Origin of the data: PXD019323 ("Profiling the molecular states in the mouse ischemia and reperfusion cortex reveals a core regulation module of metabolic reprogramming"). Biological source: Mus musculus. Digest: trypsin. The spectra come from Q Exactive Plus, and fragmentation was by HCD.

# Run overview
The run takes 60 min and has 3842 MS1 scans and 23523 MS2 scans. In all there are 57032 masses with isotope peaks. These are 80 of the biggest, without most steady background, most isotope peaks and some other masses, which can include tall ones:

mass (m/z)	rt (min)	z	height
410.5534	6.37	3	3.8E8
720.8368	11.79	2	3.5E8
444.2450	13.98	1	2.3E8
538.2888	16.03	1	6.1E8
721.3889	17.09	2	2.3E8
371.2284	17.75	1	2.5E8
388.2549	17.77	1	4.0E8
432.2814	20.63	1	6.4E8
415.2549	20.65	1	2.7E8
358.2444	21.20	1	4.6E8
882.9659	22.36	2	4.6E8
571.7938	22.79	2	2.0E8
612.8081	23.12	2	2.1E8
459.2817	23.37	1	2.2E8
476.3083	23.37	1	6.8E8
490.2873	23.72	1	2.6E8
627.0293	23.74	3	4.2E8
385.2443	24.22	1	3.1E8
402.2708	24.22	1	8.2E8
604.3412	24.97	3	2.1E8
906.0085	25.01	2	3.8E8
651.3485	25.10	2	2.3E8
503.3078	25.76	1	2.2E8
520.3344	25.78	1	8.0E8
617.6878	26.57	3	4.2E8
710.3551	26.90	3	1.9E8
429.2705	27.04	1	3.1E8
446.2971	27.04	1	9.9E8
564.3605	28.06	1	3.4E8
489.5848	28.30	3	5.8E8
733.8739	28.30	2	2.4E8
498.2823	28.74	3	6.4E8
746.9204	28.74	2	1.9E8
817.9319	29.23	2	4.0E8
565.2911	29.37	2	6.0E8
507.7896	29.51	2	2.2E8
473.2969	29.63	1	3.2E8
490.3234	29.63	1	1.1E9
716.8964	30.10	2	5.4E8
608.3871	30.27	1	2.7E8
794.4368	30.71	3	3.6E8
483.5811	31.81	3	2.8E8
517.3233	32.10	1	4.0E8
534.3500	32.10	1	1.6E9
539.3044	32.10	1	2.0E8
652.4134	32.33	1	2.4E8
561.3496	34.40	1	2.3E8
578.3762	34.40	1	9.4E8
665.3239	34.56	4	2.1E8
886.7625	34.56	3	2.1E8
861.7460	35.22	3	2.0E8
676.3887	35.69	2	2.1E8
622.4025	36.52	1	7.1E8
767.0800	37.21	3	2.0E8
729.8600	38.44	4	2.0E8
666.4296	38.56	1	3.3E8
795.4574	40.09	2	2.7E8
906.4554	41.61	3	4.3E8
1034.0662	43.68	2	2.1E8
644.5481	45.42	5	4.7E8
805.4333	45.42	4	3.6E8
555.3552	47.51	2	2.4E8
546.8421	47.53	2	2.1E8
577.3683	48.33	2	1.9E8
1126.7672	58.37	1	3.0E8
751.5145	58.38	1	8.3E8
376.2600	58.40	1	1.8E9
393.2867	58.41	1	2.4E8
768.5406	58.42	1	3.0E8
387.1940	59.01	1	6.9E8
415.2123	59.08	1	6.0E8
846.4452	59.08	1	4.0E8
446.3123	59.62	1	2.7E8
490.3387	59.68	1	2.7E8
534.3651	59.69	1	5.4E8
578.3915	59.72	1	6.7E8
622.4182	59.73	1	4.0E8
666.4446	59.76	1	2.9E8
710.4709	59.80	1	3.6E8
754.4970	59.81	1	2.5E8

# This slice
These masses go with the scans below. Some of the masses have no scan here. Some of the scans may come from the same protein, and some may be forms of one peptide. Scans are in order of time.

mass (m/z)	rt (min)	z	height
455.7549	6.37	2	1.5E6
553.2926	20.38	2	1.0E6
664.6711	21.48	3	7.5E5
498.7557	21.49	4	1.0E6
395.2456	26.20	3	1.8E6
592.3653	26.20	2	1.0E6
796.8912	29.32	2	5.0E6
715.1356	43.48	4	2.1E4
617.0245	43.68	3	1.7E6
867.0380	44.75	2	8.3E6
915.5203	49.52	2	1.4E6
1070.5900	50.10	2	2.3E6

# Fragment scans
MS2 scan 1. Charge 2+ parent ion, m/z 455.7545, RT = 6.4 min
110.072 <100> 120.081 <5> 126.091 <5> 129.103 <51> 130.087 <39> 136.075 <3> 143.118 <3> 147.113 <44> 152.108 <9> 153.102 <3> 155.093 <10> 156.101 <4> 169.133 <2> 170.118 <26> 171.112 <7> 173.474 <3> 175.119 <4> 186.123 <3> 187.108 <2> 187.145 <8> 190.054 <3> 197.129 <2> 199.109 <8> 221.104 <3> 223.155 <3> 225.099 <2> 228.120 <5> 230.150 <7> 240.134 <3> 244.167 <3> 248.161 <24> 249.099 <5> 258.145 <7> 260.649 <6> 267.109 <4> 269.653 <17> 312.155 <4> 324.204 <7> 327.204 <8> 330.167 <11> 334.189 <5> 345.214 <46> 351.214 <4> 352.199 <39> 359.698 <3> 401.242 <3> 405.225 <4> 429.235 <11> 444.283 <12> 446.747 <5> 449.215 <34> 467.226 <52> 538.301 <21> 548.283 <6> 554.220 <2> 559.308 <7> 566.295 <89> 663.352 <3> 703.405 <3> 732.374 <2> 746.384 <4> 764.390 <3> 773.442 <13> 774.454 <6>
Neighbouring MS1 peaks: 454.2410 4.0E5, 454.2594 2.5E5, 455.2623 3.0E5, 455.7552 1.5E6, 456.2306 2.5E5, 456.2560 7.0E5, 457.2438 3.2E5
Interpreted peaks: 147.11 = y1; 248.16 = y2; 345.21 = y3; 444.28 = y4; 559.31 = y5; 773.44 = y6; 352.20 = b2; 467.23 = b3; 566.30 = b4; 663.35 = b5; 764.39 = b6; 129.10 = y1-H2O; 130.09 = y1-NH3; 230.15 = y2-H2O; 327.20 = y3-H2O; 334.19 = b2-H2O; 449.22 = b3-H2O; 548.28 = b4-H2O; 746.38 = b6-H2O; 324.20 = a2; 538.30 = a4; 446.75 = prec-H2O++; 169.13 = int(VP-CO); 171.11 = int(PT-CO); 197.13 = int(VP); 199.11 = int(PT); 312.16 = int(DVP); 330.17 = int(K[hydroxyisobutyryl]D); 429.24 = int(K[hydroxyisobutyryl]DV); 110.07 = immonium H
Possible identities:
#1 HK[hydroxyisobutyryl]DVPTK (highly likely)
Source protein: Phytanoyl-CoA hydroxylase-interacting protein-like (Phyhipl, Q8BGT8)

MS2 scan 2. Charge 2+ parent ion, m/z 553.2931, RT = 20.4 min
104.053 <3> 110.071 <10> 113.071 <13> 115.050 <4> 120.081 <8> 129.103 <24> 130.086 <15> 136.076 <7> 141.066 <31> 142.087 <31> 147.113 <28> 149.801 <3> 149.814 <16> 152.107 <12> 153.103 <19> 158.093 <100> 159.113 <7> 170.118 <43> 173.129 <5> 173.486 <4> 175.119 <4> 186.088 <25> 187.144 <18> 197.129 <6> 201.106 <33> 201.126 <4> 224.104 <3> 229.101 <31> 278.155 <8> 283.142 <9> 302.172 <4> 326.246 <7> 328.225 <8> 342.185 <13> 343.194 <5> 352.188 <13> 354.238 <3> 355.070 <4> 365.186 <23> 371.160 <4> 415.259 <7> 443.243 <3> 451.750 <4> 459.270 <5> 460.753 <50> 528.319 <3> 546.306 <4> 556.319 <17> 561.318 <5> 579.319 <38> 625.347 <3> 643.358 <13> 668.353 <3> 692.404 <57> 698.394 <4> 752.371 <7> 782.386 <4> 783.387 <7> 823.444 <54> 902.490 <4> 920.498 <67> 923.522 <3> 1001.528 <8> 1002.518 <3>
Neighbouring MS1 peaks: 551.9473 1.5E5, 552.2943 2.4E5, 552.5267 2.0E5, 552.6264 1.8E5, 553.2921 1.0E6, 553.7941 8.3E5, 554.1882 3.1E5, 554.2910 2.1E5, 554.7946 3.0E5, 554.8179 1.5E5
Interpreted peaks: 147.11 = y1; 278.16 = y2; 365.19 = y3; 579.32 = y4; 692.40 = y5; 823.44 = y6; 920.50 = y7; 460.75 = y7++; 186.09 = b2; 283.14 = b3; 129.10 = y1-H2O; 130.09 = y1-NH3; 902.49 = y7-H2O; 451.75 = y7-H2O++; 158.09 = a2; 201.11 = int(PM-CO); 229.10 = int(PM); 302.17 = int(K[hydroxyisobutyryl]S); 328.23 = int(LK[hydroxyisobutyryl]); 342.19 = int(PML); 415.26 = int(LK[hydroxyisobutyryl]S); 556.32 = int(PMLK[hydroxyisobutyryl]); 104.05 = immonium M
Possible identities:
#1 NAPMLK[hydroxyisobutyryl]SMK (highly likely)
Source protein: Small nuclear ribonucleoprotein Sm D3 (Snrpd3, P62320)

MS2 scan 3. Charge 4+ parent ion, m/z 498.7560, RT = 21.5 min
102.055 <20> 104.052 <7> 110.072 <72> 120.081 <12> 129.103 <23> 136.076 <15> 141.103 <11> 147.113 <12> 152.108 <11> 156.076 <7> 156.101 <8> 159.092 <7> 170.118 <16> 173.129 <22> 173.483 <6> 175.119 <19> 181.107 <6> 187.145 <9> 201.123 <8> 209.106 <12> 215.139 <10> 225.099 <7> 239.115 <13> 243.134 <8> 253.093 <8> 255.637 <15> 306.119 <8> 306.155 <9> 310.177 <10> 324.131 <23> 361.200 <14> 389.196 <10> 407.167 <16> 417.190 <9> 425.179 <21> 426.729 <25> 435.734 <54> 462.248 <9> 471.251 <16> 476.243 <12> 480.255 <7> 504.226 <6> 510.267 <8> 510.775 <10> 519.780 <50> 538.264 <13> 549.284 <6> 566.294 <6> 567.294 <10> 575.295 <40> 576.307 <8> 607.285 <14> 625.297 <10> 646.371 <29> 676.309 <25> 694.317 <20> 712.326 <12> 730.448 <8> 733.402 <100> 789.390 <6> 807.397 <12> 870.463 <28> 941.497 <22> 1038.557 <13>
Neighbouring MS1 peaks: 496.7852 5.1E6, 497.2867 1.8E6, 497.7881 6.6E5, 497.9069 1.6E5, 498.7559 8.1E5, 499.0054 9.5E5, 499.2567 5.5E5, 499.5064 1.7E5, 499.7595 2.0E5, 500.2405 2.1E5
Interpreted peaks: 175.12 = y1; 361.20 = y2; 646.37 = y4; 733.40 = y5; 870.46 = y6; 435.73 = y6++; 941.50 = y7; 471.25 = y7++; 1038.56 = y8; 519.78 = y8++; 324.13 = b3; 425.18 = b4; 538.26 = b5; 625.30 = b6; 712.33 = b7; 426.73 = y6-H2O++; 462.25 = y7-H2O++; 510.78 = y8-H2O++; 575.30 = y9-H2O++; 306.12 = b3-H2O; 407.17 = b4-H2O; 607.29 = b6-H2O; 694.32 = b7-H2O; 807.40 = b8-H2O; 510.27 = a5; 173.13 = int(LS-CO); 181.11 = int(AH-CO); 187.15 = int(TL-CO); 201.12 = int(LS); 209.11 = int(AH); 215.14 = int(TL); 225.10 = int(HS); 239.12 = int(HT); 243.13 = int(LE); 253.09 = int(DH); 306.16 = int(PAH); 102.06 = immonium E; 110.07 = immonium H; 159.09 = immonium W
Possible identities:
#1 ADHTLSSLEPAHSAK[hydroxyisobutyryl]WR (highly likely)
Source protein: BRO1 domain-containing protein BROX (Brox, Q8K2Q7)

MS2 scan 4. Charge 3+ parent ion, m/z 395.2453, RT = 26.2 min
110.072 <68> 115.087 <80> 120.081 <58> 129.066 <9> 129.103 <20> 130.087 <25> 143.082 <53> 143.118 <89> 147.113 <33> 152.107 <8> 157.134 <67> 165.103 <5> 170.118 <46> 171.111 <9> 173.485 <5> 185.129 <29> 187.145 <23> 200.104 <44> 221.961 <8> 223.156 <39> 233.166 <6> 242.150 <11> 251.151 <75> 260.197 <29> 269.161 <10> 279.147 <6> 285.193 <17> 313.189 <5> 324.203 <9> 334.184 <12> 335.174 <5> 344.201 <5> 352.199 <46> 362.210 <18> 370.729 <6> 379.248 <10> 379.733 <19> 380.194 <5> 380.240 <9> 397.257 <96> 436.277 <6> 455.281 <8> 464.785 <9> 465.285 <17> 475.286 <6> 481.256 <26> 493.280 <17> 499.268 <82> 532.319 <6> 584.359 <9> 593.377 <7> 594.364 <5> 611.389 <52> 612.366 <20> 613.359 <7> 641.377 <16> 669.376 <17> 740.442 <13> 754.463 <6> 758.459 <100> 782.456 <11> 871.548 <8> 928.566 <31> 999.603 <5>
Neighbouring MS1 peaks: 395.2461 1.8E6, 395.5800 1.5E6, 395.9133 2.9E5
Interpreted peaks: 147.11 = y1; 260.20 = y2; 397.26 = y3; 611.39 = y4; 758.46 = y5; 379.73 = y5++; 871.55 = y6; 436.28 = y6++; 928.57 = y7; 464.79 = y7++; 999.60 = y8; 185.13 = b2; 313.19 = b4; 129.10 = y1-H2O; 130.09 = y1-NH3; 379.25 = y3-H2O; 593.38 = y4-H2O; 594.36 = y4-NH3; 157.13 = a2; 285.19 = a4; 115.09 = int(AA-CO); 129.07 = int(AG); 143.08 = int(AA); 200.10 = int(AAG); 223.16 = int(HL-CO); 242.15 = int(AGI); 251.15 = int(HL); 324.20 = int(K[hydroxyisobutyryl]H-CO); 352.20 = int(K[hydroxyisobutyryl]H); 362.21 = int(FK[hydroxyisobutyryl]); 465.29 = int(K[hydroxyisobutyryl]HL); 499.27 = int(FK[hydroxyisobutyryl]H); 110.07 = immonium H; 120.08 = immonium F
Possible identities:
#1 IAAGIFK[hydroxyisobutyryl]HLK (highly likely)
Source protein: BRO1 domain-containing protein BROX (Brox, Q8K2Q7)

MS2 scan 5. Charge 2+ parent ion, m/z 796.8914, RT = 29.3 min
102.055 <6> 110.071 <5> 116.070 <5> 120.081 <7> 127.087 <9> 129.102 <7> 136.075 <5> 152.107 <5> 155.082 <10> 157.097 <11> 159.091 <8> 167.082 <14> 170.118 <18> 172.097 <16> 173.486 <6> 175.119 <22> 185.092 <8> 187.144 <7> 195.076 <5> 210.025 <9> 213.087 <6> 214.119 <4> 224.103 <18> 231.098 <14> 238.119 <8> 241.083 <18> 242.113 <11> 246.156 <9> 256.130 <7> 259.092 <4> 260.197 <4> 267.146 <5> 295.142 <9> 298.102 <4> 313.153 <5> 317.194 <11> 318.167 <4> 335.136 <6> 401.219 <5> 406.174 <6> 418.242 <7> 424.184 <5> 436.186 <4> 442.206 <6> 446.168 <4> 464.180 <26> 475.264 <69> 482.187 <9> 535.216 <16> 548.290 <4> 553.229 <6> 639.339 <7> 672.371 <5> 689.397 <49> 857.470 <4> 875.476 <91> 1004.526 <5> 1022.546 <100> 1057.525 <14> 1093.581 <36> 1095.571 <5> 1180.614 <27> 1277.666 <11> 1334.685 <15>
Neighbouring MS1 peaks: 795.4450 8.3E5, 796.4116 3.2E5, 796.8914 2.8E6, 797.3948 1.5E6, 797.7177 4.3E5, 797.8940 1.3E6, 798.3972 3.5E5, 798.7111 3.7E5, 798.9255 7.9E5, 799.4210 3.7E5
Interpreted peaks: 175.12 = y1; 246.16 = y2; 317.19 = y3; 418.24 = y4; 475.26 = y5; 689.40 = y6; 875.48 = y7; 1022.55 = y8; 1093.58 = y9; 1180.61 = y10; 1277.67 = y11; 639.34 = y11++; 1334.69 = y12; 259.09 = b2; 401.22 = y4-NH3; 672.37 = y6-NH3; 857.47 = y7-H2O; 1004.53 = y8-H2O; 241.08 = b2-H2O; 298.10 = b3-H2O; 482.19 = b5-H2O; 553.23 = b6-H2O; 102.06 = a1; 231.10 = a2; 127.09 = int(GP-CO); 155.08 = int(GP); 157.10 = int(PS-CO); 167.08 = int(PS-H2O); 185.09 = int(PS); 224.10 = int(GPS-H2O); 238.12 = int(PSA-H2O); 242.11 = int(GPS); 256.13 = int(PSA); 313.15 = int(GPSA); 548.29 = int(FWK[hydroxyisobutyryl]); 120.08 = immonium F; 159.09 = immonium W
Possible identities:
#1 EEGPSAFWK[hydroxyisobutyryl]GTAAR (highly likely)
Source protein: Electrogenic aspartate/glutamate antiporter SLC25A12, mitochondrial (Slc25a12, Q8BH59)

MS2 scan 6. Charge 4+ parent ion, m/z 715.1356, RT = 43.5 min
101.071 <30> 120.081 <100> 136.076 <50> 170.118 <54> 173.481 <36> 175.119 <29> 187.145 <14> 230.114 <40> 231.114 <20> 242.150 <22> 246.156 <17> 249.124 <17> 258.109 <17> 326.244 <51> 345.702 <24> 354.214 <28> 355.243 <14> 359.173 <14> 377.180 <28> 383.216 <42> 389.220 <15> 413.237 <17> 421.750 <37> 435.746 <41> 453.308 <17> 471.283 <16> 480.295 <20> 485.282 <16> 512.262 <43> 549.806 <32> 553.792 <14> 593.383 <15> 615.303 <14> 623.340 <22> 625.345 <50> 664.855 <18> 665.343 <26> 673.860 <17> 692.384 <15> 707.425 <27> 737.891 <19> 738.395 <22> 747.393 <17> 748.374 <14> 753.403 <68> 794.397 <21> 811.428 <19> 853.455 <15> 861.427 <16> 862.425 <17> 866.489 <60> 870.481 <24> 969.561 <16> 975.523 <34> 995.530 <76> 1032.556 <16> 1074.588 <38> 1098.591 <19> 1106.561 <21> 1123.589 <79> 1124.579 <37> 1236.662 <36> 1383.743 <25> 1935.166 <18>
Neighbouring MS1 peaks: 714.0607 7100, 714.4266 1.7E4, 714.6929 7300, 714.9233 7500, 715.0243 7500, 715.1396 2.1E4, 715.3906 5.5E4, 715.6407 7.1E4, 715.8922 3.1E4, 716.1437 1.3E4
Interpreted peaks: 175.12 = y1; 246.16 = y2; 383.22 = y3; 512.26 = y4; 625.35 = y5; 753.40 = y6; 866.49 = y7; 995.53 = y8; 1123.59 = y9; 1236.66 = y10; 1383.74 = y11; 692.38 = y11++; 480.30 = b3; 593.38 = b4; 707.43 = b5; 354.21 = b5++; 870.48 = b6; 435.75 = b6++; 969.56 = b7; 485.28 = b7++; 1098.59 = b8; 549.81 = b8++; 623.34 = b9++; 673.86 = b10++; 737.89 = b11++; 811.43 = b12++; 1106.56 = y9-NH3; 553.79 = y9-NH3++; 747.39 = y12-H2O++; 345.70 = b5-NH3++; 853.46 = b6-NH3; 664.86 = b10-H2O++; 665.34 = b10-NH3++; 230.11 = int(TQ); 231.11 = int(FT-H2O); 242.15 = int(LQ); 249.12 = int(FT); 258.11 = int(QE); 389.22 = int(QFL); 101.07 = immonium Q; 120.08 = immonium F; 136.08 = immonium Y; 738.40 = b11++ iso1
Possible identities:
#1 KK[hydroxyisobutyryl]HLNYVEFTQFLQELQLEHAR (about even)
#2 K[hydroxyisobutyryl]KHLNYVEFTQFLQELQLEHAR (about even)
The doubt is over which residue is modified.
Source protein: Electrogenic aspartate/glutamate antiporter SLC25A12, mitochondrial (Slc25a12, Q8BH59)

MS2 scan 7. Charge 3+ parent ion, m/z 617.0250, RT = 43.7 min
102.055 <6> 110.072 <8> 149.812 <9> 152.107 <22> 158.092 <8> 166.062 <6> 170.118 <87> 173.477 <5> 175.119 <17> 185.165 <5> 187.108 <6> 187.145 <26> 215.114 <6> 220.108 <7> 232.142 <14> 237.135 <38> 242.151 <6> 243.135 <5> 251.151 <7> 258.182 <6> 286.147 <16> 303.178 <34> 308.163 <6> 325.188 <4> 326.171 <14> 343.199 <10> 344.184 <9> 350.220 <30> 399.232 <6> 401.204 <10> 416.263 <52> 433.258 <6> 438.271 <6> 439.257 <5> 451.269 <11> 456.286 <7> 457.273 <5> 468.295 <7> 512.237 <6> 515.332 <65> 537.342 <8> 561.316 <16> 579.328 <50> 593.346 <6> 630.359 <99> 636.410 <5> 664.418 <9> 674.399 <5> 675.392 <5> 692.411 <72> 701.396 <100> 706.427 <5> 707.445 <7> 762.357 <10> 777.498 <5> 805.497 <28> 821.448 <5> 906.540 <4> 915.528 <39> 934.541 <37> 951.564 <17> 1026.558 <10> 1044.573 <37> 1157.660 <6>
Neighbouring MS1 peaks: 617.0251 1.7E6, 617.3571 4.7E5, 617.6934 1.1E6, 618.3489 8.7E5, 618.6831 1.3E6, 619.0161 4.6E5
Interpreted peaks: 175.12 = y1; 232.14 = y2; 303.18 = y3; 416.26 = y4; 515.33 = y5; 630.36 = y6; 701.40 = y7; 915.53 = y8; 1044.57 = y9; 1157.66 = y10; 237.14 = b2; 350.22 = b3; 451.27 = b4; 579.33 = b5; 692.41 = b6; 805.50 = b7; 934.54 = b8; 158.09 = y1-NH3; 215.11 = y2-NH3; 399.23 = y4-NH3; 1026.56 = y9-H2O; 433.26 = b4-H2O; 561.32 = b5-H2O; 674.40 = b6-H2O; 664.42 = a6; 777.50 = a7; 906.54 = a8; 242.15 = int(QL); 243.14 = int(LE); 251.15 = int(HL); 325.19 = int(LTQ-H2O); 326.17 = int(EK[hydroxyisobutyryl]-H2O); 343.20 = int(LTQ); 344.18 = int(EK[hydroxyisobutyryl]); 401.20 = int(K[hydroxyisobutyryl]AD); 456.29 = int(LTQL); 102.06 = immonium E; 110.07 = immonium H
Possible identities:
#1 VHLTQLLEK[hydroxyisobutyryl]ADVIAGR (highly likely)
Source protein: Phytanoyl-CoA hydroxylase-interacting protein-like (Phyhipl, Q8BGT8)

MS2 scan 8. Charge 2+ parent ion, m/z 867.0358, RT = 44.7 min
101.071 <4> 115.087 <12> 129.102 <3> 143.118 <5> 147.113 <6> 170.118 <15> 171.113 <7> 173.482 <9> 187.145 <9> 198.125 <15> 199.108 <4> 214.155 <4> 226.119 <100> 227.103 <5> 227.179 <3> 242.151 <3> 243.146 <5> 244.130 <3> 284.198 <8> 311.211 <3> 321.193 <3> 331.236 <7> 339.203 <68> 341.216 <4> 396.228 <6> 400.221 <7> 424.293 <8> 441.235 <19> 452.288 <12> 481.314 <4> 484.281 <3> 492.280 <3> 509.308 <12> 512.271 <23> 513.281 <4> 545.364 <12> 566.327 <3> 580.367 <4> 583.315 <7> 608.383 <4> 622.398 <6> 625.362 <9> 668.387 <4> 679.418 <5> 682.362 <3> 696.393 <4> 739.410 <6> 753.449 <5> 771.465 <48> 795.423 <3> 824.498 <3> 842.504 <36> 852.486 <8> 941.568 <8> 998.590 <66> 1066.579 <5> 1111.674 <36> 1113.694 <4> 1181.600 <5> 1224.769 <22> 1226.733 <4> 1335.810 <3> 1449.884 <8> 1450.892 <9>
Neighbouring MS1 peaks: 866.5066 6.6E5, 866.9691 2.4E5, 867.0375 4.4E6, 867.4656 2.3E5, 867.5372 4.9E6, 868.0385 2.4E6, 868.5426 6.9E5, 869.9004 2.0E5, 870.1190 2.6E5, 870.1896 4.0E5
Interpreted peaks: 147.11 = y1; 331.24 = y3; 545.36 = y4; 771.47 = y6; 842.50 = y7; 941.57 = y8; 998.59 = y9; 1111.67 = y10; 1224.77 = y11; 1449.88 = y13; 171.11 = b2; 284.20 = b3; 509.31 = b5; 622.40 = b6; 129.10 = y1-H2O; 753.45 = y6-H2O; 824.50 = y7-H2O; 1335.81 = y12-NH3; 668.39 = y12-NH3++; 492.28 = b5-NH3; 143.12 = a2; 481.31 = a5; 198.13 = int(PQ-CO); 199.11 = int(PE-CO); 214.16 = int(QL-CO); 226.12 = int(PQ); 227.10 = int(PE); 242.15 = int(QL); 339.20 = int(IPQ); 441.24 = int(PEK[hydroxyisobutyryl]); 452.29 = int(LIPQ); 512.27 = int(APEK[hydroxyisobutyryl]); 101.07 = immonium Q; 1450.89 = y13 iso1
Possible identities:
#1 GLIPQLIGVAPEK[hydroxyisobutyryl]AIK (more likely than not)
#2 GLLPQLLGVAPEK[hydroxyisobutyryl]AIK (less likely)
The sequence fits with Ile and with Leu.
Source protein: Electrogenic aspartate/glutamate antiporter SLC25A12, mitochondrial (Slc25a12, Q8BH59) (or a close relative)

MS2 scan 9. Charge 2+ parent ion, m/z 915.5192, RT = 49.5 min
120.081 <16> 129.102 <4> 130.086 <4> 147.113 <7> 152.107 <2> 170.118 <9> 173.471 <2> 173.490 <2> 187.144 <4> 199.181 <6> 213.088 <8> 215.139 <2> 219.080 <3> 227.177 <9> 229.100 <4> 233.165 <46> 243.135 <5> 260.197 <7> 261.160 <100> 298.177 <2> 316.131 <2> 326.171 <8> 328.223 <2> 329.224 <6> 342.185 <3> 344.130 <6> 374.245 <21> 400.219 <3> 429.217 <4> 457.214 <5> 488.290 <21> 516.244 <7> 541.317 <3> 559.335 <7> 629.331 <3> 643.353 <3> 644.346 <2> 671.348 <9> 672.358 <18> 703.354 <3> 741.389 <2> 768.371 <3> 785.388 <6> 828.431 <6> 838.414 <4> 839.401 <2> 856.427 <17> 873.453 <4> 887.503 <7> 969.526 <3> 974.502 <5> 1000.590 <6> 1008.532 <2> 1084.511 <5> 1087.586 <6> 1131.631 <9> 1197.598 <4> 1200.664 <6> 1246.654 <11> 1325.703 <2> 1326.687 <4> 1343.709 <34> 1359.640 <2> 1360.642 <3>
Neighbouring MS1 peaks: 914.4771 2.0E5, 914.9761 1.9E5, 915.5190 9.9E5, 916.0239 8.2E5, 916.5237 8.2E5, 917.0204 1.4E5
Interpreted peaks: 147.11 = y1; 260.20 = y2; 488.29 = y4; 887.50 = y7; 1000.59 = y8; 1131.63 = y9; 1246.65 = y10; 1343.71 = y11; 672.36 = y11++; 261.16 = b2; 374.25 = b3; 129.10 = y1-H2O; 130.09 = y1-NH3; 1326.69 = y11-NH3; 233.17 = a2; 199.18 = int(LI-CO); 213.09 = int(PD); 227.18 = int(LI); 229.10 = int(PM); 326.17 = int(LPD); 328.22 = int(LK[hydroxyisobutyryl]); 342.19 = int(PML); 344.13 = int(PDM); 400.22 = int(K[hydroxyisobutyryl]NA); 457.21 = int(LPDM); 671.35 = int(PDMLK[hydroxyisobutyryl]); 785.39 = int(PDMLK[hydroxyisobutyryl]N); 120.08 = immonium F
Possible identities:
#1 FLILPDMLK[hydroxyisobutyryl]NAPMLK (highly likely)
Source protein: Small nuclear ribonucleoprotein Sm D3 (Snrpd3, P62320)

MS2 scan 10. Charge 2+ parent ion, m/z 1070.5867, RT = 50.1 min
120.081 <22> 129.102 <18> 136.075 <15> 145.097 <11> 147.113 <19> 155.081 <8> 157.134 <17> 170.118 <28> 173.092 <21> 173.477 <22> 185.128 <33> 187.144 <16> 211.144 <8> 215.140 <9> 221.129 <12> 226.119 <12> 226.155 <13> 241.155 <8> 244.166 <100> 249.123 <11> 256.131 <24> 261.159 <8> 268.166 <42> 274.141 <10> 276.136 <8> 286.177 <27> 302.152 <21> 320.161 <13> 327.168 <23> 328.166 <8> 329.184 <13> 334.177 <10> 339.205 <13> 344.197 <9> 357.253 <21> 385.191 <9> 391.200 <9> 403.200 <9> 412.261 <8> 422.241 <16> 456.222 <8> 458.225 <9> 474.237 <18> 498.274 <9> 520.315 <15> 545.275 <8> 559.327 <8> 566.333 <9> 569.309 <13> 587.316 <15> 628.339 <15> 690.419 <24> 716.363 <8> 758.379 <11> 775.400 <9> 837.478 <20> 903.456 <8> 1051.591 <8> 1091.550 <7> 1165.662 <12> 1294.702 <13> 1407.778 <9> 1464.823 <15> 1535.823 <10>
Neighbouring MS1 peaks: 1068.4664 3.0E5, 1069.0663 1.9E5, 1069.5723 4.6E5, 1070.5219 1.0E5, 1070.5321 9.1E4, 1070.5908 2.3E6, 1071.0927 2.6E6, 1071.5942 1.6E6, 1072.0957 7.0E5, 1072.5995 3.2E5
Interpreted peaks: 147.11 = y1; 244.17 = y2; 357.25 = y3; 520.32 = y4; 690.42 = y6; 837.48 = y7; 1165.66 = y9; 1294.70 = y10; 1407.78 = y11; 1464.82 = y12; 185.13 = b2; 286.18 = b3; 129.10 = y1-H2O; 226.16 = y2-H2O; 268.17 = b3-H2O; 339.21 = b4-H2O; 587.32 = b6-H2O; 157.13 = a2; 145.10 = int(AT-CO); 155.08 = int(AT-H2O); 173.09 = int(AT); 211.14 = int(LP); 221.13 = int(TF-CO); 249.12 = int(TF); 256.13 = int(TAT-H2O); 274.14 = int(TAT); 276.14 = int(FAG); 302.15 = int(ATF-H2O); 320.16 = int(ATF); 329.18 = int(NK[hydroxyisobutyryl]); 334.18 = int(GLY); 391.20 = int(ATFA); 458.23 = int(ENK[hydroxyisobutyryl]); 120.08 = immonium F; 136.08 = immonium Y
Possible identities:
#1 LATATFAGIENK[hydroxyisobutyryl]FGLYLPK (highly likely)
Source protein: Electrogenic aspartate/glutamate antiporter SLC25A12, mitochondrial (Slc25a12, Q8BH59)

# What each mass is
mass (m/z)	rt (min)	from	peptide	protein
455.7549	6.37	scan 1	HK[hydroxyisobutyryl]DVPTK	Phyhipl
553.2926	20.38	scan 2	NAPMLK[hydroxyisobutyryl]SMK	Snrpd3
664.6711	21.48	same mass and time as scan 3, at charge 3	ADHTLSSLEPAHSAK[hydroxyisobutyryl]WR	Brox
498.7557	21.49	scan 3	ADHTLSSLEPAHSAK[hydroxyisobutyryl]WR	Brox
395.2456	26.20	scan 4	IAAGIFK[hydroxyisobutyryl]HLK	Brox
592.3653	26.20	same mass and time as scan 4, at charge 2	IAAGIFK[hydroxyisobutyryl]HLK	Brox
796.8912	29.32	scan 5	EEGPSAFWK[hydroxyisobutyryl]GTAAR	Slc25a12
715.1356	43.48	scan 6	KK[hydroxyisobutyryl]HLNYVEFTQFLQELQLEHAR (site uncertain)	Slc25a12
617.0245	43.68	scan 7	VHLTQLLEK[hydroxyisobutyryl]ADVIAGR	Phyhipl
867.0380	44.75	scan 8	GLIPQLIGVAPEK[hydroxyisobutyryl]AIK (I or L uncertain)	Slc25a12 (or a close relative)
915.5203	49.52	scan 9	FLILPDMLK[hydroxyisobutyryl]NAPMLK	Snrpd3
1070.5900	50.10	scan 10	LATATFAGIENK[hydroxyisobutyryl]FGLYLPK	Slc25a12

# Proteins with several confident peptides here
- Scans 1 and 7: 2 peptides of Phytanoyl-CoA hydroxylase-interacting protein-like (Phyhipl, Q8BGT8). These scans cover residues 99-105 and 163-178 of its 375 residues.
- Scans 2 and 9: 2 peptides of Small nuclear ribonucleoprotein Sm D3 (Snrpd3, P62320). These scans cover residues 70-87 of its 126 residues.
- Scans 3 and 4: 2 peptides of BRO1 domain-containing protein BROX (Brox, Q8K2Q7). These scans cover residues 149-158 and 223-239 of its 411 residues.
- Scans 5, 6, 8 and 10: 4 peptides of Electrogenic aspartate/glutamate antiporter SLC25A12, mitochondrial (Slc25a12, Q8BH59). These scans cover residues 142-163, 391-406, 570-583 and 641-659 of its 677 residues. 1 of the peptides could also come from a close relative.